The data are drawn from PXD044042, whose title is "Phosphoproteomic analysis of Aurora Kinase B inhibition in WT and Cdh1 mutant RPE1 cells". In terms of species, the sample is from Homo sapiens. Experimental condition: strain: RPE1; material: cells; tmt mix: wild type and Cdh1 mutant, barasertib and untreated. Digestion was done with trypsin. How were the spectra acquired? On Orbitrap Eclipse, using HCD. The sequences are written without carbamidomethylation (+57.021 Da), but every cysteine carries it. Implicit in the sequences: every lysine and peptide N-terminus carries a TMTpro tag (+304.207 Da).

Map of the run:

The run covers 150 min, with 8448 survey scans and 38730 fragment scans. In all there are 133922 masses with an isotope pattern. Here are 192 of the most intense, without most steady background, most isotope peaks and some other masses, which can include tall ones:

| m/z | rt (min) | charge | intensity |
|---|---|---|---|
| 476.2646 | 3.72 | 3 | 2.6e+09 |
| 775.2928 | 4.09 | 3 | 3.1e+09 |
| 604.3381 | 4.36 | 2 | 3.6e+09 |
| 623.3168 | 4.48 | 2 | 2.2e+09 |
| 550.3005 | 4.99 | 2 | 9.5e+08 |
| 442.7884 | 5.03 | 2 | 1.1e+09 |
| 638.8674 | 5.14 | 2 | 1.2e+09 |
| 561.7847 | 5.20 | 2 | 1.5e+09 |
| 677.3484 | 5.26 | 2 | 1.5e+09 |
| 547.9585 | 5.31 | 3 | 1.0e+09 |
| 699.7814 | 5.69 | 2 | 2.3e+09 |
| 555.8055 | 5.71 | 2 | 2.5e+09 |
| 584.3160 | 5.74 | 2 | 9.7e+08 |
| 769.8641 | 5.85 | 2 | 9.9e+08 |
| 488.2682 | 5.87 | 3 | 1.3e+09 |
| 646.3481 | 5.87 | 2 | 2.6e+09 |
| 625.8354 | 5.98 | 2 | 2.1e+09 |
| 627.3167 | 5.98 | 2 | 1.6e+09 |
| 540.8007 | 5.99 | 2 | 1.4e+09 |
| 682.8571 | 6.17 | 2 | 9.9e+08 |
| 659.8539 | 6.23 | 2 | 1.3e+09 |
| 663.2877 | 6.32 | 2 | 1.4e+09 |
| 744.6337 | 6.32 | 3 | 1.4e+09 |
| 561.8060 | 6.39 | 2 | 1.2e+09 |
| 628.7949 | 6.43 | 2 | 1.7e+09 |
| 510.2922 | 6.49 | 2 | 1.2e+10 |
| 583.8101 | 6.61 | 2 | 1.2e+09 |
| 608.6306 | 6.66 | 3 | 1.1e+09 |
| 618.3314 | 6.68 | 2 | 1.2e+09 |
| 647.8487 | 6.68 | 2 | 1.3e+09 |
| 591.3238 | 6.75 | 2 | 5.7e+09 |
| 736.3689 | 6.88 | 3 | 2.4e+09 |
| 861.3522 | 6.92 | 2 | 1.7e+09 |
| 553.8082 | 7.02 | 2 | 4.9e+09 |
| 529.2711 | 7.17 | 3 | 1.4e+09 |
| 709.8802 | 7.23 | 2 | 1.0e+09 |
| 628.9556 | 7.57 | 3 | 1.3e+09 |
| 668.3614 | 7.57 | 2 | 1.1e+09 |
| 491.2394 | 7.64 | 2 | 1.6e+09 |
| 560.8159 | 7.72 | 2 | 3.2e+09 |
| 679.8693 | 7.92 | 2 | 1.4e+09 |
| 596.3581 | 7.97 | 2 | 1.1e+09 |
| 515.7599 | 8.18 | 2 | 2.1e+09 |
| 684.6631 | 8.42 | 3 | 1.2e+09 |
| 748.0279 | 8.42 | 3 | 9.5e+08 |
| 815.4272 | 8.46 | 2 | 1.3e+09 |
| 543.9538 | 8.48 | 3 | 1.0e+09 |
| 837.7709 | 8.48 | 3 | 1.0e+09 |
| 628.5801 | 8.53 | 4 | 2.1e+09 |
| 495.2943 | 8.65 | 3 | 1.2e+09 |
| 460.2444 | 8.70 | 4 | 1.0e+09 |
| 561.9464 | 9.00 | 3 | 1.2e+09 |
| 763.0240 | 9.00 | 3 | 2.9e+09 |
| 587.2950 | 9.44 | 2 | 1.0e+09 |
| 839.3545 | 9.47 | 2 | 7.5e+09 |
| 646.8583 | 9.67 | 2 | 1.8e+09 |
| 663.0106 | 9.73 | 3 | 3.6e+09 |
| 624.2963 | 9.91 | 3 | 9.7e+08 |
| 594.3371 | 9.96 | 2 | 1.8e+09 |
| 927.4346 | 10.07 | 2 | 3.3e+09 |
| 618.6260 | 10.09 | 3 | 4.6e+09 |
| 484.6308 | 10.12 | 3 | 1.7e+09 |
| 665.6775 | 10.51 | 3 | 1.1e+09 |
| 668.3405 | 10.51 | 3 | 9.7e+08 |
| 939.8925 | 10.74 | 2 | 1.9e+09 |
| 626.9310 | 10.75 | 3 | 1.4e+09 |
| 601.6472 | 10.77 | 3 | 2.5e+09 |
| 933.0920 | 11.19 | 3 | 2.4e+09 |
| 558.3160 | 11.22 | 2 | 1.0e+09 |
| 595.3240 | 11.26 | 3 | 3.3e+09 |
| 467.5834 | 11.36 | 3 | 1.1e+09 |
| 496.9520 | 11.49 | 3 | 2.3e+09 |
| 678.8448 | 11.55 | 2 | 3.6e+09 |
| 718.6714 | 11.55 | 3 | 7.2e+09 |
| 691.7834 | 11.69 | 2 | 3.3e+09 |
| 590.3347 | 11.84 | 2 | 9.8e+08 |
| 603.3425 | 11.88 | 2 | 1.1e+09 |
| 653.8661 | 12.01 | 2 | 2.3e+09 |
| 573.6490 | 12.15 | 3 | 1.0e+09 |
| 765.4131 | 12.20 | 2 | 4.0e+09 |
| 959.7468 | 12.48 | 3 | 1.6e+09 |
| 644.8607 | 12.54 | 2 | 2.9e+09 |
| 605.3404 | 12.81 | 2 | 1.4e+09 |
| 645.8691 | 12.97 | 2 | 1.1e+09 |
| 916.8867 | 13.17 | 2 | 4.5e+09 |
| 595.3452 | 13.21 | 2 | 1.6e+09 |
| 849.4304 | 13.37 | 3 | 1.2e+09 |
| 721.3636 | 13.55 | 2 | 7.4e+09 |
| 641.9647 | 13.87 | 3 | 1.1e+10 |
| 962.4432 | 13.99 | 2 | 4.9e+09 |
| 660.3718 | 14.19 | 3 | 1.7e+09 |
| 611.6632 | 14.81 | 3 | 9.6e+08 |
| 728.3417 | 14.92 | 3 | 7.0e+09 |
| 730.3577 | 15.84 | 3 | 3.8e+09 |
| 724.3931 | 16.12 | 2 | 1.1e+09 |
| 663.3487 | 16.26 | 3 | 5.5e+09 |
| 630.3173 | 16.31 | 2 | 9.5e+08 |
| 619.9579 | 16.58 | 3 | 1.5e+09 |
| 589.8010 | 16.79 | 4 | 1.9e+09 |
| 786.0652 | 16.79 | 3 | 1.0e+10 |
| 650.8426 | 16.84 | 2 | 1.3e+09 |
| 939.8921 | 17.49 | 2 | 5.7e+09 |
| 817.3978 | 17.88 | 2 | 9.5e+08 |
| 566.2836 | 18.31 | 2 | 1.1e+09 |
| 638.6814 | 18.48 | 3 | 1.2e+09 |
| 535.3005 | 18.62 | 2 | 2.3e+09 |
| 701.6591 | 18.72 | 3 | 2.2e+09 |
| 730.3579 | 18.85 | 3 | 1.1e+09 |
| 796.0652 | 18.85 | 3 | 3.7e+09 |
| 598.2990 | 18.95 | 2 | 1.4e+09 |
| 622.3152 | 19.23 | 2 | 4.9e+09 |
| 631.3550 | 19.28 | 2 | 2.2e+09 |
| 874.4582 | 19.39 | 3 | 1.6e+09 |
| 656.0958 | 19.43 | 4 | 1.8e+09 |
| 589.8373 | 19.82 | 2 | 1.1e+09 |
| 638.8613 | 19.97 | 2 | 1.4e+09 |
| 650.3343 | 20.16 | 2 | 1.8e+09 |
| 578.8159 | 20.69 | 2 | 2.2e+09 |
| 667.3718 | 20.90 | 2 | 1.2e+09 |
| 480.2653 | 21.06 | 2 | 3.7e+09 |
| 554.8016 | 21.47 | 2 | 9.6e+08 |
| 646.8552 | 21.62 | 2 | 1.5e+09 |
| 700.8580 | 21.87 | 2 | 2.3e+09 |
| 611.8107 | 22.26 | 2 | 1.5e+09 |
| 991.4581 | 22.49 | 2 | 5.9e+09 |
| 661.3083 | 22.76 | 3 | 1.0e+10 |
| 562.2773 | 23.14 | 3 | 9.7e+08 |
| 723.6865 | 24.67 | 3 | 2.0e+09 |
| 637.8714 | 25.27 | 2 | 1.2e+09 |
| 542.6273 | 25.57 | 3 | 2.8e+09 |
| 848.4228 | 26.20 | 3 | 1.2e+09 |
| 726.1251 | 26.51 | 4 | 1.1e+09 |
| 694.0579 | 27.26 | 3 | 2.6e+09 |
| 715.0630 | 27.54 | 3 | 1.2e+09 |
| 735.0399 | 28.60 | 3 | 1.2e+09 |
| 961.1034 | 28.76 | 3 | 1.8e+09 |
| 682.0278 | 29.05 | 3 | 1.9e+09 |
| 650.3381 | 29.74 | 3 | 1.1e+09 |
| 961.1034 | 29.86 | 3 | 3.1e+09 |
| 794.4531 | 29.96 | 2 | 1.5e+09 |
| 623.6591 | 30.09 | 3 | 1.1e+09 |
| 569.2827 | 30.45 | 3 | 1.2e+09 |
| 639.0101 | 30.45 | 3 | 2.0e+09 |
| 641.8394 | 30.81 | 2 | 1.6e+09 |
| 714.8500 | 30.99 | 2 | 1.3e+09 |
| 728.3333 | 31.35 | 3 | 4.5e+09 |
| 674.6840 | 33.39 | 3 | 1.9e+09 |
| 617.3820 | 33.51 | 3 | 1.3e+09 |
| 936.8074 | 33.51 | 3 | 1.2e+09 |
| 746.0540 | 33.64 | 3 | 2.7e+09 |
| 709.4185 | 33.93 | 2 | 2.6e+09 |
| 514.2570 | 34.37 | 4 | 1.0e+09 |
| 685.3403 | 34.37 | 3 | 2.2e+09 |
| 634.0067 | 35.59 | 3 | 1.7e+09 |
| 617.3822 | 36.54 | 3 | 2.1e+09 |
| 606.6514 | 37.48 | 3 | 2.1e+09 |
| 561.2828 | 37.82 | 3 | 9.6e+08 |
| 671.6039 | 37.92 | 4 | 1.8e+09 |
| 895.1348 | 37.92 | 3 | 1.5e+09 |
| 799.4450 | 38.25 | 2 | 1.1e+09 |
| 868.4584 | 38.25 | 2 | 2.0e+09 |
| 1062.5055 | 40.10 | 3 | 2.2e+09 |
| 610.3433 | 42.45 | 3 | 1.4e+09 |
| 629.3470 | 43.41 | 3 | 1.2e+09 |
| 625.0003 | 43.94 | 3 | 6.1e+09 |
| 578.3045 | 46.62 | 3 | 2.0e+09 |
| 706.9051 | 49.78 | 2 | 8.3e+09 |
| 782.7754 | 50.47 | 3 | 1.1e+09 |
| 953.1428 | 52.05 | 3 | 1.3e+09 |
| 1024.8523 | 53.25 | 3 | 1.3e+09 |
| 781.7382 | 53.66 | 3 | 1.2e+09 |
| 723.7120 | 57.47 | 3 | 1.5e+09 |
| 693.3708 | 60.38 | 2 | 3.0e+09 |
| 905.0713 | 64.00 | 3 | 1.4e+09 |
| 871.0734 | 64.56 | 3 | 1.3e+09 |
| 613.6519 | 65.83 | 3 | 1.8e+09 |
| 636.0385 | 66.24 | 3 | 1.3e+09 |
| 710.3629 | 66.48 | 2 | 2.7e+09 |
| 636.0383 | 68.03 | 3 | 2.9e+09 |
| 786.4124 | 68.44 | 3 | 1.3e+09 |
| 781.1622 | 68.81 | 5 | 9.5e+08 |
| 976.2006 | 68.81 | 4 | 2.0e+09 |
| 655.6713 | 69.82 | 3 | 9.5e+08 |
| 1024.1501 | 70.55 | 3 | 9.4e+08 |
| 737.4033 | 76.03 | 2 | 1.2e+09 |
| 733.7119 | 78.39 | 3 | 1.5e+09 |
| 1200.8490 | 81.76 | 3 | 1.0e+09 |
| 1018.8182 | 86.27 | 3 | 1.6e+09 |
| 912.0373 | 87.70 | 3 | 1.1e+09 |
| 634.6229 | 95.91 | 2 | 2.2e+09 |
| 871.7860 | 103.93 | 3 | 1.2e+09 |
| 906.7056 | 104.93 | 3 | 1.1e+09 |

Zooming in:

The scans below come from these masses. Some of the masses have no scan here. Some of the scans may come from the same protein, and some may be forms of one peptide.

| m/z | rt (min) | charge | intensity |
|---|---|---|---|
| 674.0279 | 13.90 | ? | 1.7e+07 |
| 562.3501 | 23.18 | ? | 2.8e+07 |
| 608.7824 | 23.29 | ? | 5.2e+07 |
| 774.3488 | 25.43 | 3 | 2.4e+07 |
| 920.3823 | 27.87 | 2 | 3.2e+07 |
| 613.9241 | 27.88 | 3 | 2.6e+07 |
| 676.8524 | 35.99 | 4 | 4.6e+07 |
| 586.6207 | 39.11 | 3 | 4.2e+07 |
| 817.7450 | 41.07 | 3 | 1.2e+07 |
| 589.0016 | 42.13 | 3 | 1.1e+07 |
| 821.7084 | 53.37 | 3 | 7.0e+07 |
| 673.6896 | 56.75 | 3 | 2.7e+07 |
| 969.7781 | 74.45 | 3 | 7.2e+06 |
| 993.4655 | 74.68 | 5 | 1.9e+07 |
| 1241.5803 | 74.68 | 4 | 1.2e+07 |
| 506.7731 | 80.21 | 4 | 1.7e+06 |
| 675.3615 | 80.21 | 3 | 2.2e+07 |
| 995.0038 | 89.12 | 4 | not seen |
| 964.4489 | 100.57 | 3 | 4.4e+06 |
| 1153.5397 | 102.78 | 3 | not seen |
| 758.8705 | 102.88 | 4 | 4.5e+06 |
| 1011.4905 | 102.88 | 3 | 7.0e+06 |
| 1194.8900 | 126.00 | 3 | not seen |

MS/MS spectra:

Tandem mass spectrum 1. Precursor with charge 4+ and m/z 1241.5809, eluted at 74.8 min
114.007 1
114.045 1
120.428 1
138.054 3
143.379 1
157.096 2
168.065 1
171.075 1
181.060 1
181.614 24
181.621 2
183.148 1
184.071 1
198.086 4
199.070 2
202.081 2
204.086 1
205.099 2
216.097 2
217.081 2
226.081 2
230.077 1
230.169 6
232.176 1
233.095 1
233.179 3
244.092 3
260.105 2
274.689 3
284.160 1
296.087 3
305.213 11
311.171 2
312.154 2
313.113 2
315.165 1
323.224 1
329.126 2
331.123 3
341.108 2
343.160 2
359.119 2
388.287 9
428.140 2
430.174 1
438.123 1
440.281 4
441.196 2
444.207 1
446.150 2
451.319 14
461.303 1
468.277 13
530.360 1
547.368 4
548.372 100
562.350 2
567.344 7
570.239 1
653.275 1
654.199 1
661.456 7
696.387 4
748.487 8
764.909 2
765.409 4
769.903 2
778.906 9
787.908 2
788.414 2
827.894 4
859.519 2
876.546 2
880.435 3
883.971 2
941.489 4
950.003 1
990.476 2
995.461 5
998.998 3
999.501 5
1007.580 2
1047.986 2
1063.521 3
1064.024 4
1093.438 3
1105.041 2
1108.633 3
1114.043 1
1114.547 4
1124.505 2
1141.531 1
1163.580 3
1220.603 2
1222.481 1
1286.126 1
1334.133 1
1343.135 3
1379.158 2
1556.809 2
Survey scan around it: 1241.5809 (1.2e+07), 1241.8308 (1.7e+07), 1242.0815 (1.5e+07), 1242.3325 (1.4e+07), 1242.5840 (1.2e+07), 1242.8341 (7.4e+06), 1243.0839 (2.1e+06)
Fragment matches:
184.071: internal SN-H2O
198.086: internal QS-H2O
199.070: internal SE-H2O
202.081: internal SN
205.099: internal TM-CO
216.097: internal QS
217.081: internal SE
226.081: internal NE-H2O
230.077: internal ND
233.095: internal TM
244.092: internal NE
260.105: internal MQ
274.689: y2 2+
305.213: tag ion
313.113: internal SNE-H2O
315.165: internal TVN
331.123: internal SNE
341.108: internal NED-H2O
343.160: internal VNE
359.119: internal NED
440.281: a1
441.196: internal PLDD
444.207: internal ETVN
446.150: internal SEND
451.319: y1
468.277: b1
530.360: y2-H2O
548.372: y2
562.350: internal EK
567.344: b2
570.239: internal PLDDE
661.456: y3
696.387: b3
748.487: y4
765.409: b4-H3PO4
778.906: b8-H3PO4 2+
827.894: b8 2+
859.519: y5-NH3
876.546: y5
880.435: b5-H3PO4
883.971: b10-H3PO4 2+
941.489: b11-H3PO4 2+
990.476: b11 2+
995.461: b6-H3PO4
998.998: b12-H3PO4 2+
999.501: b12-H3PO4 2+ 13C
1007.580: y6
1047.986: b12 2+
1063.521: b13-H3PO4 2+
1064.024: b13-H3PO4 2+ 13C
1093.438: b6
1108.633: y7
1114.043: b14-H3PO4 2+
1124.505: b7-H3PO4
1163.580: b15-H3PO4 2+
1220.603: b16-H3PO4 2+
1222.481: b7
1556.809: b8-H3PO4
ID: YVES[Phospho]DDEKPLDDETVNEDASNENSENDITMQSLPK (firm, 99%)
Protein: Transcriptional regulator ATRX (ATRX, P46100)

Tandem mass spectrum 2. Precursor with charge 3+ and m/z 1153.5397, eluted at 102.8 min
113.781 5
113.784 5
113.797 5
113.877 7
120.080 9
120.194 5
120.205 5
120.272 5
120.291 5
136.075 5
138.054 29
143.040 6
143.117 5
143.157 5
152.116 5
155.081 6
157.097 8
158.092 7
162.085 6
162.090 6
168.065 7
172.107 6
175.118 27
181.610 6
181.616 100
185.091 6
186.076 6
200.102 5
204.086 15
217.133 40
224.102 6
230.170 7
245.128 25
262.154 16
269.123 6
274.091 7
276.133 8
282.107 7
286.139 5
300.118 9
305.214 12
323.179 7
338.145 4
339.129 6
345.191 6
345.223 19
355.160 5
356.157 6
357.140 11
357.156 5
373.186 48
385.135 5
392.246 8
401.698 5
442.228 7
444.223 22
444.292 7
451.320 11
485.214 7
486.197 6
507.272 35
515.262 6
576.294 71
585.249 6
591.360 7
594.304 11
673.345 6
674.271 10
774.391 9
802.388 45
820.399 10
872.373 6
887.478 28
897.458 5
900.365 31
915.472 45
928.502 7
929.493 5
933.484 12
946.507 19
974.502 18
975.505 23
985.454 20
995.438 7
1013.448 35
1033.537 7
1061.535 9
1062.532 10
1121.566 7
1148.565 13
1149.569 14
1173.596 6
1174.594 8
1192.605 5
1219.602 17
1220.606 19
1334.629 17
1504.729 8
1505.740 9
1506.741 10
Fragment matches: -
ID: unidentified

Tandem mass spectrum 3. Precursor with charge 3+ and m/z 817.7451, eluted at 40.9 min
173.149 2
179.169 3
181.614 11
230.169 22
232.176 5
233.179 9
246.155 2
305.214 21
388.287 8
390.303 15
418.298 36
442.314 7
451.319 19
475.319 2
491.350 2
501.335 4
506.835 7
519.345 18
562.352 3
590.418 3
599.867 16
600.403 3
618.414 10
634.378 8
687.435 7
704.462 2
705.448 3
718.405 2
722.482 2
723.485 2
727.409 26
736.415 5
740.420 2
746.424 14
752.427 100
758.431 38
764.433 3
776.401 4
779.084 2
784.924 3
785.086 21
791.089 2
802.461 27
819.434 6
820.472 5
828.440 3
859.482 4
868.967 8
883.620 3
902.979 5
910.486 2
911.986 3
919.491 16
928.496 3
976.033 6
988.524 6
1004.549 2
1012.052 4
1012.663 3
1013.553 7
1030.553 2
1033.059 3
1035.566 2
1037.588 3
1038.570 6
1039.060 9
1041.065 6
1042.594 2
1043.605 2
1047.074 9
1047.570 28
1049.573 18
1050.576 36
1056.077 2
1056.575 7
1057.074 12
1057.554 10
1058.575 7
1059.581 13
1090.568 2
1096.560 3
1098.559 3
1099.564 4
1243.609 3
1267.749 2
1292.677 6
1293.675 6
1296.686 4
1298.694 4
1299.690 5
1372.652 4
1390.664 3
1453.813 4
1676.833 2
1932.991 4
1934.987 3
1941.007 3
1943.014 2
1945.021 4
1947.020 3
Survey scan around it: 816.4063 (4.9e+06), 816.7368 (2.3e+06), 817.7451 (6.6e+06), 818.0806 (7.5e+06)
Fragment matches:
305.214: tag ion
390.303: a1
418.298: b1
442.314: y2 2+
451.319: y1
491.350: a2
501.335: b2-H2O
506.835: y3 2+
519.345: b2
562.352: y4-H2O 2+
590.418: a3
599.867: y5 2+
600.403: b3-H2O
618.414: b3
634.378: y6-H3PO4 2+
687.435: b4-H3PO4
727.409: y8-H3PO4 2+
776.401: y8 2+
784.924: y9-H3PO4 2+
785.086: p-H3PO4 3+
802.461: b5-H3PO4
859.482: b6-H3PO4
883.620: y2
988.524: b7-H3PO4
1012.663: y3
1267.749: y6-H3PO4
1453.813: y8-H3PO4
ID: LTVS[Phospho]DGES[Phospho]GEEKK (firm, 99%)
Protein: Transcriptional regulator ATRX (ATRX, P46100)

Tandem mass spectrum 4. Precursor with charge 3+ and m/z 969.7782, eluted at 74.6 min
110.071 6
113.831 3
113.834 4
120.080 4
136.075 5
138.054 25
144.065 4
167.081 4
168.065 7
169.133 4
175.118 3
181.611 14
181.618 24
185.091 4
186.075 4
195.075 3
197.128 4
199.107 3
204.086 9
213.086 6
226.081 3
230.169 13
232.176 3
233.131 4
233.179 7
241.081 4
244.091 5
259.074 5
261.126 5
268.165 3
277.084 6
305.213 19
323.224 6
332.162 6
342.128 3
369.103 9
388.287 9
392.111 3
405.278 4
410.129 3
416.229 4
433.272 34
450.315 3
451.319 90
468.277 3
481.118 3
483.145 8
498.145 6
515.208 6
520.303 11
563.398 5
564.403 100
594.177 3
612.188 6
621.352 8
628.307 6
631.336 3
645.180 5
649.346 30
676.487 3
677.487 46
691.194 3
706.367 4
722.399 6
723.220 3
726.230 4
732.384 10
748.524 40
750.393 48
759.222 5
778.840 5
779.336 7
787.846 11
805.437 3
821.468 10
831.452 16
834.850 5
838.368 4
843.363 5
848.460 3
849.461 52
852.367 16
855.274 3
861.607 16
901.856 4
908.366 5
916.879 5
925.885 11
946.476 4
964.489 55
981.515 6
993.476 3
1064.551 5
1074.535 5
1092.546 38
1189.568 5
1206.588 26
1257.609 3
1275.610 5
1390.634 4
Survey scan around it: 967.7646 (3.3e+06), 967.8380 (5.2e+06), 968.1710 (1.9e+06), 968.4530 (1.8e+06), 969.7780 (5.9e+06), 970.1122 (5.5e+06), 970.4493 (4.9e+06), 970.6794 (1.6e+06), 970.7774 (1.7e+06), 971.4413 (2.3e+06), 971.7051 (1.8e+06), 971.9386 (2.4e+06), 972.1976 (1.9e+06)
Fragment matches:
233.131: internal M[Oxidation]L-CO
244.091: internal DQ
259.074: internal EM[Oxidation]-H2O
261.126: internal M[Oxidation]L
277.084: internal EM[Oxidation]
305.213: tag ion
332.162: internal M[Oxidation]LA
392.111: internal DEM[Oxidation]
405.278: a1
433.272: b1
451.319: y1
520.303: b2
564.403: y2
621.352: a3
631.336: b3-H2O
649.346: b3
677.487: y3
722.399: a4
732.384: b4-H2O
748.524: y4
750.393: b4
821.468: a5
831.452: b5-H2O
849.461: b5
861.607: y5
946.476: b6-H2O
964.489: b6
1064.551: a7
1074.535: b7-H2O
1092.546: b7
1189.568: b8-NH3
1206.588: b8
1275.610: b9-H3PO4
1390.634: b10-H3PO4
ID: QSETVDQNS[Phospho]DS[Phospho]DEM[Oxidation]LAILK (firm, 99%)
Protein: Transcriptional regulator ATRX (ATRX, P46100)

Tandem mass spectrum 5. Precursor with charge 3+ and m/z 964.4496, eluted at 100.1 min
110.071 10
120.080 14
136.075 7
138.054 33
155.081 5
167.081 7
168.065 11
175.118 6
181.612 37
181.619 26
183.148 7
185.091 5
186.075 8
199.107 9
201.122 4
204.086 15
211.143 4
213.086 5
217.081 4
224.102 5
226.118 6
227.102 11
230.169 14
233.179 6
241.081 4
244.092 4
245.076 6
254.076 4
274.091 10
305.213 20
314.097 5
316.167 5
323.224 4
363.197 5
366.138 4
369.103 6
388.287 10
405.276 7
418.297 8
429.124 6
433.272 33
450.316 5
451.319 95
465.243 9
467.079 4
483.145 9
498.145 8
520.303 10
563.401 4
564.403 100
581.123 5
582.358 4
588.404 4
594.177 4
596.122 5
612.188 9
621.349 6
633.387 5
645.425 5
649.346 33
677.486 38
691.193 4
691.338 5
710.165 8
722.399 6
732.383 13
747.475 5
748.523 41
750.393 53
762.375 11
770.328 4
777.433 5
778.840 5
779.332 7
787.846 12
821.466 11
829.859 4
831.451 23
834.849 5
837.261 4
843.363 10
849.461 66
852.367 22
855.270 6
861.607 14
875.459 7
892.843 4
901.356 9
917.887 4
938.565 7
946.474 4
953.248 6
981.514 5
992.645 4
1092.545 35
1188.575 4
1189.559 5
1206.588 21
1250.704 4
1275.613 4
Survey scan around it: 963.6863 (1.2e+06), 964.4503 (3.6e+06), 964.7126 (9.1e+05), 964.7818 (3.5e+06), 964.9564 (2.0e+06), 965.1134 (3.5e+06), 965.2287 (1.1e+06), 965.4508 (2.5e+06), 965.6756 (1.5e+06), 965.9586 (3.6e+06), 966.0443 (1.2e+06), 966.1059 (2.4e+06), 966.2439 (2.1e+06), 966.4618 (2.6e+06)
Against scan 4, the neutral mass is about 15.99 Da lighter. Shared peaks include that scan's b5, b7, b8, y1, y2, y3, y4 and y5.
Fragment matches:
201.122: internal TV
217.081: internal SE
244.092: internal DQ
245.076: internal DE
305.213: tag ion
316.167: internal MLA
405.276: a1
433.272: b1
451.319: y1
520.303: b2
564.403: y2
621.349: a3
649.346: b3
677.486: y3
722.399: a4
732.383: b4-H2O
748.523: y4
750.393: b4
821.466: a5
831.451: b5-H2O
849.461: b5
861.607: y5
946.474: b6-H2O
992.645: y6
1092.545: b7
1188.575: b8-H2O
1189.559: b8-NH3
1206.588: b8
1275.613: b9-H3PO4
ID: QSETVDQNS[Phospho]DS[Phospho]DEMLAILK (firm, 99%)
Protein: Transcriptional regulator ATRX (ATRX, P46100)

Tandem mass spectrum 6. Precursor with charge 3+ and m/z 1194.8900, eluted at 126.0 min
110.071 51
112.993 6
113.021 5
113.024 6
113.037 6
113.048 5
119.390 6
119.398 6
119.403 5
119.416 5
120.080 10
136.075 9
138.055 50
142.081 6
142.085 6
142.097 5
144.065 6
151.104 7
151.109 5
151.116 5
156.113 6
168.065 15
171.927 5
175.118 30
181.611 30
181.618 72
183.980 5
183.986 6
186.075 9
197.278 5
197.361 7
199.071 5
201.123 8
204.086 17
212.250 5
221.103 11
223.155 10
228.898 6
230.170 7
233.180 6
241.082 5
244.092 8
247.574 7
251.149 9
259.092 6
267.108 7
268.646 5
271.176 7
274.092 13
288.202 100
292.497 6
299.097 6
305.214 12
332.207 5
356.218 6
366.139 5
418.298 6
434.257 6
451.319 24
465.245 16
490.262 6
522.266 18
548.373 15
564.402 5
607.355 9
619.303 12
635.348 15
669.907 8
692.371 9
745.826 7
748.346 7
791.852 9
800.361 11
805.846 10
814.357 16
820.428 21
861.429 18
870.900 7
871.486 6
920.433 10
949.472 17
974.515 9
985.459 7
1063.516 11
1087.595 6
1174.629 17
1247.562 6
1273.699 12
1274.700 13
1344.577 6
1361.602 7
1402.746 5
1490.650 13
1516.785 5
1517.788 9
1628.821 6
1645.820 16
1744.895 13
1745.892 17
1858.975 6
Fragment matches:
110.071: H immonium
175.118: y1
201.123: internal SL
223.155: internal HL-CO
241.082: internal EE-H2O
244.092: internal EN
251.149: internal HL
259.092: internal EE
267.108: internal EH
271.176: y2-NH3
288.202: y2
305.214: tag ion
356.218: internal LLE
465.245: b1
490.262: y4
522.266: b2
607.355: a3
619.303: y5
635.348: b3
692.371: b4
748.346: y6
814.357: b12-H3PO4 2+
820.428: b5
861.429: y7
870.900: b13-H3PO4 2+
920.433: b14-H3PO4 2+
949.472: b6
974.515: y8
1063.516: b7
1087.595: y9
1174.629: y10
1247.562: b9-H3PO4
1273.699: y11
1274.700: y11 13C
1402.746: y12
1490.650: b11-H3PO4
1516.785: y13
1517.788: y13 13C
1645.820: y14
1744.895: y15
1745.892: y15 13C
ID: CGLGQENS[Phospho]DNEHLVENEVSLLLEESDLR (firm, 99%)
Protein: Transcriptional regulator ATRX (ATRX, P46100)

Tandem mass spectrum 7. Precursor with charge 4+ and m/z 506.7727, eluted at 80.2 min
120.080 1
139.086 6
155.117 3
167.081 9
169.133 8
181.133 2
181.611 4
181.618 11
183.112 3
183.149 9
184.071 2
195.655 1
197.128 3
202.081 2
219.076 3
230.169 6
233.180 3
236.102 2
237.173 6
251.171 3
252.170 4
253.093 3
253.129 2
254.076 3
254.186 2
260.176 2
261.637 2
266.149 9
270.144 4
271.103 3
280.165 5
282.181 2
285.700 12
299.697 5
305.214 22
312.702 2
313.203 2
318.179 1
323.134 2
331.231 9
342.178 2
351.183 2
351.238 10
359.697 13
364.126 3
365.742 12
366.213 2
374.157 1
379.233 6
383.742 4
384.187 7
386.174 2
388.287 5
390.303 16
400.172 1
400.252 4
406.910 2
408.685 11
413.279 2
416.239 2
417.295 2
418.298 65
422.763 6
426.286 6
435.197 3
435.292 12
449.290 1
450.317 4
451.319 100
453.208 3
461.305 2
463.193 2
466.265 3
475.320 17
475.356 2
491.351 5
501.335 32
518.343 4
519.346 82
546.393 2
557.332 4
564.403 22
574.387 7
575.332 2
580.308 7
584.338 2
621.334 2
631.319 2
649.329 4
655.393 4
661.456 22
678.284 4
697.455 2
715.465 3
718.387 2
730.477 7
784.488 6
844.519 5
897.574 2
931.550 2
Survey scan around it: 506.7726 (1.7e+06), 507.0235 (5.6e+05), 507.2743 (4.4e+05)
Fragment matches:
169.133: internal PV-CO
184.071: internal SN-H2O
197.128: internal PV
202.081: internal SN
305.214: tag ion
331.231: y3 2+
364.126: internal PVS[Phospho]
365.742: y4-H3PO4 2+
390.303: a1
418.298: b1
422.763: y5-H3PO4 2+
451.319: y1
491.351: a2
501.335: b2-H2O
519.346: b2
546.393: y2-H2O
564.403: y2
661.456: y3
678.284: internal PVS[Phospho]LSN
697.455: b4-H2O
715.465: b4
730.477: y4-H3PO4
784.488: b5-H3PO4
844.519: y5-H3PO4
897.574: b6-H3PO4
931.550: y6-H3PO4
ID: LTPVS[Phospho]LSNS[Phospho]PIK (good, 95%)
Protein: Transcriptional regulator ATRX (ATRX, P46100)

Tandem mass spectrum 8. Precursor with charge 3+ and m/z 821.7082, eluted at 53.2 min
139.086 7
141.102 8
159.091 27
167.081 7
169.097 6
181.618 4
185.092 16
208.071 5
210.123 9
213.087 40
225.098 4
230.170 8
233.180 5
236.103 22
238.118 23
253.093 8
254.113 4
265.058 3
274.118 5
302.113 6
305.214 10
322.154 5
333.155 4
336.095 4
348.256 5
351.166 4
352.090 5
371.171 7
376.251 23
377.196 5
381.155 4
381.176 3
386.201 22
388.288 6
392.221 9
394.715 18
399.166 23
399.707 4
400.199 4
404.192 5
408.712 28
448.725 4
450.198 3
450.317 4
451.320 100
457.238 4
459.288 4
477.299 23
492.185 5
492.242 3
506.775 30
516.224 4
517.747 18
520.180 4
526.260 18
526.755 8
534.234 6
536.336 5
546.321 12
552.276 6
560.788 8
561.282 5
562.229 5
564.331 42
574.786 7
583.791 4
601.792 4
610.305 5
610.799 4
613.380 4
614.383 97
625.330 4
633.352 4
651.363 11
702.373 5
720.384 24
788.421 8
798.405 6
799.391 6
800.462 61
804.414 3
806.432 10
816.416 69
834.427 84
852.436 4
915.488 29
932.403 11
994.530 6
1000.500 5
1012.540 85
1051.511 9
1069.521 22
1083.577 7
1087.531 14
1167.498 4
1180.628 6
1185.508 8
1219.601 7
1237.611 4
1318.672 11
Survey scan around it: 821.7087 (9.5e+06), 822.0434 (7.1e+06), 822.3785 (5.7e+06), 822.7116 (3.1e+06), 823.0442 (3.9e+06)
Fragment matches:
141.102: internal PA-CO
159.091: W immonium
167.081: internal PS-H2O
169.097: internal PA
185.092: internal PS
213.087: internal PD
265.058: internal S[Phospho]P
274.118: internal DW-CO
302.113: internal DW
305.214: tag ion
336.095: internal S[Phospho]PA
348.256: a1
352.090: internal PSS[Phospho]
376.251: b1
381.176: internal PAPD
392.221: y3-NH3 2+
399.166: internal PDW
451.320: y1
459.288: b2-H2O
477.299: b2
506.775: y5 2+
520.180: internal PSS[Phospho]PA
536.336: a3
546.321: b3-H2O
562.229: internal PDWY
564.331: b3
614.383: y2
625.330: y8-H3PO4 2+
633.352: b4-H2O
651.363: b4
720.384: b5-H3PO4
800.462: y3
834.427: b6-H3PO4
915.488: y4
932.403: b6
994.530: y5-H2O
1012.540: y5
1083.577: y6
1180.628: y7
1185.508: b9-H3PO4
ID: ATSSS[Phospho]NPSS[Phospho]PAPDWYK (good, 85%); or ATSSSNPS[Phospho]S[Phospho]PAPDWYK (speculative, 5%); or ATSSS[Phospho]NPS[Phospho]SPAPDWYK (speculative, 5%)
The site of the modification is ambiguous.
Protein: Transcriptional regulator ATRX (ATRX, P46100)

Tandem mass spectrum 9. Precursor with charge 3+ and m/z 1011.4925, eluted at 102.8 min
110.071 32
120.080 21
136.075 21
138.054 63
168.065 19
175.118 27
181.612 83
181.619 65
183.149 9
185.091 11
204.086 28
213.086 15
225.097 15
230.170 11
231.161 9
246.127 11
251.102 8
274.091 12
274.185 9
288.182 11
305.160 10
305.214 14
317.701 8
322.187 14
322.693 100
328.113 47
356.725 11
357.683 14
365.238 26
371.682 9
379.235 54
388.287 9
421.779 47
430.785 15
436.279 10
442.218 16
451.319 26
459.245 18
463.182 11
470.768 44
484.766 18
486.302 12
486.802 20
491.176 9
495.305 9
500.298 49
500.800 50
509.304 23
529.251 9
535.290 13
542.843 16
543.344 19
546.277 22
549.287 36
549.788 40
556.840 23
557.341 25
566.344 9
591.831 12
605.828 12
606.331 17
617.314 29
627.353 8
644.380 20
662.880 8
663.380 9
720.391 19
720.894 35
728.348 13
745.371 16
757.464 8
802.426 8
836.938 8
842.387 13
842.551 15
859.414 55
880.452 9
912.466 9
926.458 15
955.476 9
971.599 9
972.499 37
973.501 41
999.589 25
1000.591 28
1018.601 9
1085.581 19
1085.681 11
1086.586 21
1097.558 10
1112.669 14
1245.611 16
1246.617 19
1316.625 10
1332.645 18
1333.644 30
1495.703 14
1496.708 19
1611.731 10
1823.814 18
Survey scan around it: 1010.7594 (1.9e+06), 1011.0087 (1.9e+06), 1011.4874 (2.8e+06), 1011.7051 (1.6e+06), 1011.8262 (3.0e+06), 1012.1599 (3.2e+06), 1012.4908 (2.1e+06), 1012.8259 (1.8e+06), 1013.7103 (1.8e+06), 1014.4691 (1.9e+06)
Fragment matches:
110.071: H immonium
120.080: F immonium
136.075: Y immonium
175.118: y1
185.091: internal PD-CO
213.086: internal PD
225.097: internal SH
231.161: b1 2+
251.102: internal YS
288.182: b2 2+
305.160: y2-NH3
305.214: tag ion
322.187: y2
322.693: b3-H3PO4 2+
328.113: internal PDD
371.682: b3 2+
379.235: b4-H3PO4 2+
442.218: y3-NH3
459.245: y3
484.766: b5 2+
491.176: internal PDDY
500.298: b6-H3PO4 2+
500.800: b6-H3PO4 2+ 13C
529.251: y4-NH3
546.277: y4
549.287: b6 2+
549.788: b6 2+ 13C
556.840: b7-H3PO4 2+
557.341: b2-H2O
605.828: b7 2+
606.331: b7 2+ 13C
617.314: y5
644.380: b3-H3PO4
662.880: b9-H3PO4 2+
663.380: b9-H3PO4 2+ 13C
720.391: b10-H3PO4 2+
728.348: y6-NH3
745.371: y6
757.464: b4-H3PO4
842.387: y7-NH3
859.414: y7
955.476: y8-NH3
972.499: y8
973.501: y8 13C
999.589: b6-H3PO4
1000.591: b6-H3PO4 13C
1085.581: y9
1086.586: y9 13C
1097.558: b6
1112.669: b7-H3PO4
1245.611: y10
1246.617: y10 13C
1332.645: y11
1495.703: y12
1496.708: y12 13C
ID: RNS[Phospho]LIELPDDYSCLLNQASHFR (firm, 99%)
Protein: E3 ubiquitin-protein ligase UBR1 (UBR1, Q8IWV7)

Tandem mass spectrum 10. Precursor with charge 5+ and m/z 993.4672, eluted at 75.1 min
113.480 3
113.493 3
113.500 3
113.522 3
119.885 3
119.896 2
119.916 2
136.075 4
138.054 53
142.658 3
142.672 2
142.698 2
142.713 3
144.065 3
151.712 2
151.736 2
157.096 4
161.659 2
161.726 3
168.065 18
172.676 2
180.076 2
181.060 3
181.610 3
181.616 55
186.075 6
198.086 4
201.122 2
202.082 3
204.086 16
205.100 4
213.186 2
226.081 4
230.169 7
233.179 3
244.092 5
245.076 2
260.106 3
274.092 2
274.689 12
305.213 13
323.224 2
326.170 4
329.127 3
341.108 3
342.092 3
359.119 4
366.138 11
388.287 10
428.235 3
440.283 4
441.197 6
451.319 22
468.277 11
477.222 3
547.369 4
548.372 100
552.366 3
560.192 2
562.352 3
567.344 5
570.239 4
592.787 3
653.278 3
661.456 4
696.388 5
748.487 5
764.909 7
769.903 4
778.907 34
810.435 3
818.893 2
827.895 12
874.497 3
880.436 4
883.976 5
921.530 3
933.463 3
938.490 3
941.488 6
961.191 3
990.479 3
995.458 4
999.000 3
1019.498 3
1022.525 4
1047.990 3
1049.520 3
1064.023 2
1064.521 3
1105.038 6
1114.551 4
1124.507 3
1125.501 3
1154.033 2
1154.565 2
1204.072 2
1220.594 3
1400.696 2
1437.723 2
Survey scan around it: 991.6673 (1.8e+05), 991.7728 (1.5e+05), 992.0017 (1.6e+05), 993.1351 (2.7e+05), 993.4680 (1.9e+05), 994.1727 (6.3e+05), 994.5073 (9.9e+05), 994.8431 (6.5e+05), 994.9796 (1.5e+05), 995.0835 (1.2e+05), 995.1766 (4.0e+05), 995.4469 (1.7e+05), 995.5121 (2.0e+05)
The same neutral mass as scan 1, at another charge and at about the same time. Recurring here: scan 1's b8 2+, b11 2+, b12 2+, y1, y2, y2 2+, y3 and y4.
Fragment matches:
136.075: Y immonium
274.689: y2 2+
305.213: tag ion
326.170: internal PLD
341.108: internal NED-H2O
359.119: internal NED
440.283: a1
441.197: internal PLDD
451.319: y1
468.277: b1
548.372: y2
567.344: b2
570.239: internal PLDDE
661.456: y3
696.388: b3
748.487: y4
778.907: b8-H3PO4 2+
818.893: b8-H2O 2+
827.895: b8 2+
880.436: b5-H3PO4
883.976: b10-H3PO4 2+
941.488: b11-H3PO4 2+
990.479: b11 2+
995.458: b6-H3PO4
999.000: b12-H3PO4 2+
1047.990: b12 2+
1124.507: b7-H3PO4
1125.501: b7-H3PO4 13C
1154.033: b14-H2O 2+
1220.594: b16-H3PO4 2+
ID: YVES[Phospho]DDEKPLDDETVNEDASNENSENDITMQSLPK (good, 90%)
Protein: Transcriptional regulator ATRX (ATRX, P46100)

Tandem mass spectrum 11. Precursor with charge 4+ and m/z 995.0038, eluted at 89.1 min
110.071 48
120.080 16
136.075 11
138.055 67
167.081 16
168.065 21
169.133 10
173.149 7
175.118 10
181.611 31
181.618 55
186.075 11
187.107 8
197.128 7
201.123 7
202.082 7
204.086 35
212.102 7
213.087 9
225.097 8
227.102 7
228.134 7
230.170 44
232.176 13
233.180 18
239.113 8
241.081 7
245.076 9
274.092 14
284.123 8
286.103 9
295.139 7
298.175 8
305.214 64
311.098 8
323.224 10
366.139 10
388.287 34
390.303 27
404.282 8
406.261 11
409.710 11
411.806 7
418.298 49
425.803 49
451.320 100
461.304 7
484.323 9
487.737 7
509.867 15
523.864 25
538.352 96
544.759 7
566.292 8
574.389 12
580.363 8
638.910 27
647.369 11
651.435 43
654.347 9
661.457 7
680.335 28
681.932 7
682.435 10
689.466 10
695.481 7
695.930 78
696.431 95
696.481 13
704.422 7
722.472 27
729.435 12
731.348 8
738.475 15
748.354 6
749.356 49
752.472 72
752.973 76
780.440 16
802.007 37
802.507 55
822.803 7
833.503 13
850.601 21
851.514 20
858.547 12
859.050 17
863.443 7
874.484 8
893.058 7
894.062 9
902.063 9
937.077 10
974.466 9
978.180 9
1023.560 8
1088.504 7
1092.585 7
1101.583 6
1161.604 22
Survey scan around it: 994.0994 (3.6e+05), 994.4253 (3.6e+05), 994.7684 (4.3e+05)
Fragment matches:
110.071: H immonium
120.080: F immonium
298.175: internal PVT
305.214: tag ion
390.303: a1
418.298: b1
425.803: b2 2+
451.320: y1
523.864: b4 2+
538.352: y2
574.389: b5 2+
638.910: b6 2+
651.435: y3
654.347: internal PVTENL
695.930: b7 2+
696.431: b7 2+ 13C
722.472: y4
752.472: b8 2+
752.973: b8 2+ 13C
802.007: b9 2+
802.507: b9 2+ 13C
833.503: y5-H2O
850.601: b2
851.514: y5
858.547: b10 2+
859.050: b10 2+ 13C
893.058: b11-H2O 2+
902.063: b11 2+
1023.560: y7
1092.585: y8-H3PO4
ID: IKPVTENLVLSSHTGFCQS[Phospho]S[Phospho]GDEALSK (speculative, 25%); or IKPVTENLVLSS[Phospho]HTGFCQSS[Phospho]GDEALSK (speculative, 15%); or IKPVTENLVLSSHT[Phospho]GFCQSS[Phospho]GDEALSK (speculative, 15%); or IKPVTENLVLS[Phospho]SHTGFCQSS[Phospho]GDEALSK (speculative, 10%)
The site of the modification is ambiguous.
Protein: Transcriptional regulator ATRX (ATRX, P46100), if the peptide is right

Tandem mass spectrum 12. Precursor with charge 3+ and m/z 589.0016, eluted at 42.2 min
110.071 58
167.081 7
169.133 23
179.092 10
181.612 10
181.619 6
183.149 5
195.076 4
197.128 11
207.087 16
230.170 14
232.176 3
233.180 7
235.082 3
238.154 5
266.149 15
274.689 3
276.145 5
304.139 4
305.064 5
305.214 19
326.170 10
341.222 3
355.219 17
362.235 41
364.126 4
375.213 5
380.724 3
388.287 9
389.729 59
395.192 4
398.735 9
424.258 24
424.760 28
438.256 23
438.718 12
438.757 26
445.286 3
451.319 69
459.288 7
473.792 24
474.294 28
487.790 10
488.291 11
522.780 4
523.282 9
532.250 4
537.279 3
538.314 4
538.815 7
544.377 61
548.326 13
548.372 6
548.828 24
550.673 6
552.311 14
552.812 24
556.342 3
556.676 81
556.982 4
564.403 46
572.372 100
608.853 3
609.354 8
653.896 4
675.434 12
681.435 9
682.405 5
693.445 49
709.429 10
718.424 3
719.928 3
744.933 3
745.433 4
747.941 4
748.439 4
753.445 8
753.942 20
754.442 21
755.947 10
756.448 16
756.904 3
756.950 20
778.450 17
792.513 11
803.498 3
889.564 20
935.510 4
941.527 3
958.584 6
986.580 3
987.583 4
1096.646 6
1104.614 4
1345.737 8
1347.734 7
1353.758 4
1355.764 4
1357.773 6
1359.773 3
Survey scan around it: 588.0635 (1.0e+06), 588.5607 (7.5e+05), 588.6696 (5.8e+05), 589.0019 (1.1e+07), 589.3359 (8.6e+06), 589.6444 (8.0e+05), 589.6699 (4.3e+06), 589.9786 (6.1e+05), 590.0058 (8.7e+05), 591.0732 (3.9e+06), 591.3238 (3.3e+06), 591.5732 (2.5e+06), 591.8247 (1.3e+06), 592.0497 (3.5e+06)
Fragment matches:
110.071: H immonium
169.133: internal PV-CO
197.128: internal PV
305.064: internal HS[Phospho]
305.214: tag ion
326.170: internal PVE
355.219: b4 2+
362.235: b1
364.126: internal S[Phospho]PV
389.729: b5-H3PO4 2+
438.256: b6-H3PO4 2+
438.718: b5 2+
445.286: y5 2+
451.319: y1
459.288: b2
487.790: b7-H3PO4 2+
488.291: b7-H3PO4 2+ 13C
544.377: a3
548.326: y7-H3PO4 2+
552.311: b8-H3PO4 2+
556.342: p-H3PO4 3+
564.403: y2
572.372: b3
608.853: b9-H3PO4 2+
675.434: y3-H2O
681.435: a4
693.445: y3
709.429: b4
778.450: b5-H3PO4
792.513: y4
889.564: y5
958.584: y6-H3PO4
ID: GPIHS[Phospho]PVELK (firm, 99%)
Protein: Nuclear factor interleukin-3-regulated protein (NFIL3, Q16649)

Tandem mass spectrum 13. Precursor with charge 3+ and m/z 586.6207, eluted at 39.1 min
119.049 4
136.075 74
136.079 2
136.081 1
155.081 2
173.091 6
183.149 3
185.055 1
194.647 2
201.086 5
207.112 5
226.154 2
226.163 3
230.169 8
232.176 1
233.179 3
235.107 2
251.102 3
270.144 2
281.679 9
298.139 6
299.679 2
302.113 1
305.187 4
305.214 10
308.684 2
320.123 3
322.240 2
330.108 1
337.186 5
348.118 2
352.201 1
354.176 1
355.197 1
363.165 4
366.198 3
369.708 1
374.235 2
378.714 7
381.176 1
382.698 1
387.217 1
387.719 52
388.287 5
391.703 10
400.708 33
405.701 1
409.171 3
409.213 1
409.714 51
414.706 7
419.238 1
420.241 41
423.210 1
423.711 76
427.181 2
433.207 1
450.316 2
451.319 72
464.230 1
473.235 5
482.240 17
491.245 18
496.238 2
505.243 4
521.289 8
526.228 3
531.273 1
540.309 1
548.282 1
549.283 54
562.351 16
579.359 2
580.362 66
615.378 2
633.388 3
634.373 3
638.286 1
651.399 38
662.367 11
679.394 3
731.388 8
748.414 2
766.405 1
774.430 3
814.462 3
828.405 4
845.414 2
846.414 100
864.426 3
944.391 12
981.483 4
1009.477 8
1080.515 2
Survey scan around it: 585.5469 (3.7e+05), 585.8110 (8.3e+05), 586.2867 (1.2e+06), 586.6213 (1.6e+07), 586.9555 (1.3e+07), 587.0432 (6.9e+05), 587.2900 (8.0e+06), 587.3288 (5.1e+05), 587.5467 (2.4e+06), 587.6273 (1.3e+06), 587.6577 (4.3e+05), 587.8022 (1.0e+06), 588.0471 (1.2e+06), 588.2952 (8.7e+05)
Fragment matches:
136.075: Y immonium
173.091: internal AE-CO
201.086: internal AE
207.112: internal YA-CO
226.163: y1 2+
235.107: internal YA
281.679: y2-H2O 2+
305.214: tag ion
420.241: b1
451.319: y1
521.289: a2
531.273: b2-H2O
549.283: b2
562.351: y2-H2O
580.362: y2
633.388: y3-H2O
634.373: a3
651.399: y3
662.367: b3
731.388: b4-H3PO4
814.462: y4
846.414: b5-H3PO4
944.391: b5
1009.477: b6-H3PO4
1080.515: b7-H3PO4
ID: DELS[Phospho]DYAEK (firm, 99%)
Protein: Transcriptional regulator ATRX (ATRX, P46100)

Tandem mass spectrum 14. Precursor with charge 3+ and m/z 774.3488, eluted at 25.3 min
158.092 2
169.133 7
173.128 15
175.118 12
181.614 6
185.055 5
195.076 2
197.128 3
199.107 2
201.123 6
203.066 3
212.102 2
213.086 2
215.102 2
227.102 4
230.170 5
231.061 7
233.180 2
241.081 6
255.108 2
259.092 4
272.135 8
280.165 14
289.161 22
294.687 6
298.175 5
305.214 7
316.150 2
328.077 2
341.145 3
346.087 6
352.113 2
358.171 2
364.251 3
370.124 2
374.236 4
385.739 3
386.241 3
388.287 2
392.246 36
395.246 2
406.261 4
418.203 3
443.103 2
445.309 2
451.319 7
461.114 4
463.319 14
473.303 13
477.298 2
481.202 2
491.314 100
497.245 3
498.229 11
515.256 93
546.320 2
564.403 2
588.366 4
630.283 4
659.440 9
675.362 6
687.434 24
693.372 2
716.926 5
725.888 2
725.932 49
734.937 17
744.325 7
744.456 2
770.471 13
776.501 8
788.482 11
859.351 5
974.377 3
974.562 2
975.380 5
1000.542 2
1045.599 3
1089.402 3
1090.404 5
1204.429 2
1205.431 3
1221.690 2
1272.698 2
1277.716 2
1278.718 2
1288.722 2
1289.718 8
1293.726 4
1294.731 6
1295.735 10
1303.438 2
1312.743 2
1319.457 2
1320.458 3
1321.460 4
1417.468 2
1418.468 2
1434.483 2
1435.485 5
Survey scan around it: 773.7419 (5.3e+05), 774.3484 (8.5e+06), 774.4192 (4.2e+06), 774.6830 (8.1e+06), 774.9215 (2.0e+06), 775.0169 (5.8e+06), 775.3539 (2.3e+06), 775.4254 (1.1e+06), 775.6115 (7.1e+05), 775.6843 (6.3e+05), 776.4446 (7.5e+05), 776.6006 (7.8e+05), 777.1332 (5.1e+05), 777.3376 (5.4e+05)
Fragment matches:
158.092: y1-NH3
169.133: internal VP-CO
173.128: internal VT-CO
175.118: y1
197.128: internal VP
199.107: internal PE-CO
201.123: internal VT
203.066: internal DD-CO
213.086: internal DP
215.102: internal VD
227.102: internal PE
231.061: internal DD
272.135: y2-NH3
280.165: internal PVT-H2O
289.161: y2
298.175: internal PVT
305.214: tag ion
316.150: internal TVD
341.145: internal PEN
346.087: internal DDD
364.251: a1
392.246: b1
418.203: y3
461.114: internal DDDD
463.319: a2
473.303: b2-H2O
491.314: b2
497.245: y4-H2O
498.229: y4-NH3
515.256: y4
588.366: b3
630.283: y5
659.440: a4
687.434: b4
744.325: y6
770.471: b5-H2O
788.482: b5
859.351: y7
974.377: y8
1089.402: y9
1204.429: y10
1205.431: y10 13C
1319.457: y11
1417.468: y12-NH3
1418.468: y12-NH3 13C
1434.483: y12
ID: SVPVTVDDDDDDNDPENR (firm, 99%)
Protein: Transcriptional regulator ATRX (ATRX, P46100)

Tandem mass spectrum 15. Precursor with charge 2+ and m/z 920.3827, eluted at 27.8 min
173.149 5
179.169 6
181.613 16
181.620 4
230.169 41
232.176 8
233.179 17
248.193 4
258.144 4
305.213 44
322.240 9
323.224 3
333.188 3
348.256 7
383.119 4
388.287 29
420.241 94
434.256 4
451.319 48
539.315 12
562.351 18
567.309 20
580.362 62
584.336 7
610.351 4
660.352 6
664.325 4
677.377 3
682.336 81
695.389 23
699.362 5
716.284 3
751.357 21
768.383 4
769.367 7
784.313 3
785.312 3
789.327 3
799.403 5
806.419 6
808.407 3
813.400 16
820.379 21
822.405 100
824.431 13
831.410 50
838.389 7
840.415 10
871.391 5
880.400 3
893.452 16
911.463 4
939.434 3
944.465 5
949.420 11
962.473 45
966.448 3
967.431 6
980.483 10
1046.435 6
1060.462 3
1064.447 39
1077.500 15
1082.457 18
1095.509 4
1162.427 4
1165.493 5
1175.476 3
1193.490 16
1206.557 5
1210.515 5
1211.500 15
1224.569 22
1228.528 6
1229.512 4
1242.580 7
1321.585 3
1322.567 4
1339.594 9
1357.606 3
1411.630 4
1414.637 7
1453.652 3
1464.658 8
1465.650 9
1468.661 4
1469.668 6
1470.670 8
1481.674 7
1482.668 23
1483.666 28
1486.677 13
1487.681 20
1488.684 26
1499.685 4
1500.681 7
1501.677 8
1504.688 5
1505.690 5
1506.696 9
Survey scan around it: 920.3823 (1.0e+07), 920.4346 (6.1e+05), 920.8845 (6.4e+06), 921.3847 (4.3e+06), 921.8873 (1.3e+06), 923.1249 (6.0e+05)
Fragment matches:
305.213: tag ion
420.241: b1
451.319: y1
539.315: a2
562.351: y2-H2O
567.309: b2
580.362: y2
664.325: b3-H2O
677.377: y3-H2O
682.336: b3
695.389: y3
751.357: b4-H3PO4
806.419: y4-H2O
824.431: y4
871.391: p-H3PO4 2+
893.452: y5-H3PO4
1162.427: b7-H3PO4
1175.476: y7-H3PO4
ID: DFDS[Phospho]S[Phospho]EDEK (firm, 99%)
Protein: Transcriptional regulator ATRX (ATRX, P46100)

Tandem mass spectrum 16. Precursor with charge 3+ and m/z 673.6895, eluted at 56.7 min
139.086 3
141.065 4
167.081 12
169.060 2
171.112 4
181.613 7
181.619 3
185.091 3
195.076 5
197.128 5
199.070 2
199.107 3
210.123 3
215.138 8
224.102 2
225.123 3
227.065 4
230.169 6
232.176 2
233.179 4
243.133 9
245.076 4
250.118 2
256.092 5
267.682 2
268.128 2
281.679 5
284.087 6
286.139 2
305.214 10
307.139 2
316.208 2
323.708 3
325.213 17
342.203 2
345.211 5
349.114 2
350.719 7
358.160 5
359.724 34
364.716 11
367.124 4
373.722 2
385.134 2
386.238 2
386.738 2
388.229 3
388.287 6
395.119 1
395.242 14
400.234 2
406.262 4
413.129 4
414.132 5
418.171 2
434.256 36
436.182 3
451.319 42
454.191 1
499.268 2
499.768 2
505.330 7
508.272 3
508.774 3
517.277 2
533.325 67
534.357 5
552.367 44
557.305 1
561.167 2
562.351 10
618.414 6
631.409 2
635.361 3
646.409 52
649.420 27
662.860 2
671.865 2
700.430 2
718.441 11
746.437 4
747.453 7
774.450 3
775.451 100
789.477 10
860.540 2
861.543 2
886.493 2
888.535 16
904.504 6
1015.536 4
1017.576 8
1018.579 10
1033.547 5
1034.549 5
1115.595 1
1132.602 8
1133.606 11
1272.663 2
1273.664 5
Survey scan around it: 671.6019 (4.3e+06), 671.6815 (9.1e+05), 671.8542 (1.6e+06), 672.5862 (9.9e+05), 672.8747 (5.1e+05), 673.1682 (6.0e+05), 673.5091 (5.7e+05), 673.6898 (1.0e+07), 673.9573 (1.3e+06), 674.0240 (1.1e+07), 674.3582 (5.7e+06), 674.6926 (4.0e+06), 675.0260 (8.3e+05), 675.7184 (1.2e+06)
Fragment matches:
171.112: internal PT-CO
199.107: internal PT
215.138: internal IE-CO
225.123: internal IE-H2O
227.065: internal ED-H2O
243.133: internal IE
245.076: internal ED
267.682: y2-H2O 2+
305.214: tag ion
316.208: y3-H2O 2+
325.213: y3 2+
342.203: internal VIE
358.160: internal IED
359.724: y4-H3PO4 2+
395.242: y5-H3PO4 2+
406.262: a1
434.256: b1
451.319: y1
505.330: a2
517.277: y7-H3PO4 2+
533.325: b2
534.357: y2-H2O
552.367: y2
618.414: a3
631.409: y3-H2O
646.409: b3
649.420: y3
718.441: y4-H3PO4
747.453: a4
775.451: b4
789.477: y5-H3PO4
860.540: a5
861.543: a5 13C
888.535: b5
904.504: y6-H3PO4
1017.576: b6
1018.579: b6 13C
1033.547: y7-H3PO4
1034.549: y7-H3PO4 13C
1132.602: b7
1133.606: b7 13C
1272.663: b9-H3PO4
ID: EVIEIEDAS[Phospho]PTK (firm, 99%)
Protein: Transcriptional regulator ATRX (ATRX, P46100)

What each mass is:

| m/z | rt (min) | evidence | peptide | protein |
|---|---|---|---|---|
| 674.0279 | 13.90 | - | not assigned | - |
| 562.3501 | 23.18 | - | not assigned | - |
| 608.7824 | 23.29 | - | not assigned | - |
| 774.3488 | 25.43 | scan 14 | SVPVTVDDDDDDNDPENR | ATRX |
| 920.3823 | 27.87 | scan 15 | DFDS[Phospho]S[Phospho]EDEK | ATRX |
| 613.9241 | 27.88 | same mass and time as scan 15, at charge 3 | DFDS[Phospho]S[Phospho]EDEK | ATRX |
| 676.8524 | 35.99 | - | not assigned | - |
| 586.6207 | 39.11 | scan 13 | DELS[Phospho]DYAEK | ATRX |
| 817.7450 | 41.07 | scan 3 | LTVS[Phospho]DGES[Phospho]GEEKK | ATRX |
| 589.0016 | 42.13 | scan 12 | GPIHS[Phospho]PVELK | NFIL3 |
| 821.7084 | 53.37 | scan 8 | ATSSS[Phospho]NPSS[Phospho]PAPDWYK (site uncertain) | ATRX |
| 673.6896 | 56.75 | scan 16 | EVIEIEDAS[Phospho]PTK | ATRX |
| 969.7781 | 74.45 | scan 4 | QSETVDQNS[Phospho]DS[Phospho]DEM[Oxidation]LAILK | ATRX |
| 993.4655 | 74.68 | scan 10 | YVES[Phospho]DDEKPLDDETVNEDASNENSENDITMQSLPK | ATRX |
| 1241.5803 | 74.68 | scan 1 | YVES[Phospho]DDEKPLDDETVNEDASNENSENDITMQSLPK | ATRX |
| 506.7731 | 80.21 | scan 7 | LTPVS[Phospho]LSNS[Phospho]PIK | ATRX |
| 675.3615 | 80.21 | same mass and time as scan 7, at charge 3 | LTPVS[Phospho]LSNS[Phospho]PIK | ATRX |
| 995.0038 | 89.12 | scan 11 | IKPVTENLVLSSHTGFCQS[Phospho]S[Phospho]GDEALSK (only a guess) | ATRX, if the peptide is right |
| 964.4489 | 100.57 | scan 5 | QSETVDQNS[Phospho]DS[Phospho]DEMLAILK | ATRX |
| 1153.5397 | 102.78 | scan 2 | not assigned | - |
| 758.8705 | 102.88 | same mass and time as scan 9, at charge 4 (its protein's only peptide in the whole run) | RNS[Phospho]LIELPDDYSCLLNQASHFR | UBR1 (rests on one peptide) |
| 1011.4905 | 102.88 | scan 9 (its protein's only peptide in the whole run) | RNS[Phospho]LIELPDDYSCLLNQASHFR | UBR1 (rests on one peptide) |
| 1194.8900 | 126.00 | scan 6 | CGLGQENS[Phospho]DNEHLVENEVSLLLEESDLR | ATRX |

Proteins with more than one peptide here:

- Scans 1, 3, 4, 5, 6, 7, 8, 10, 13, 14, 15 and 16: 10 peptides of Transcriptional regulator ATRX (ATRX, P46100). These scans cover residues 89-123, 590-601, 627-654, 721-739, 846-854, 1058-1066, 1253-1270, 1345-1357, 1519-1530 and 1988-2003 of its 2492 residues. Scan 11 may belong here too.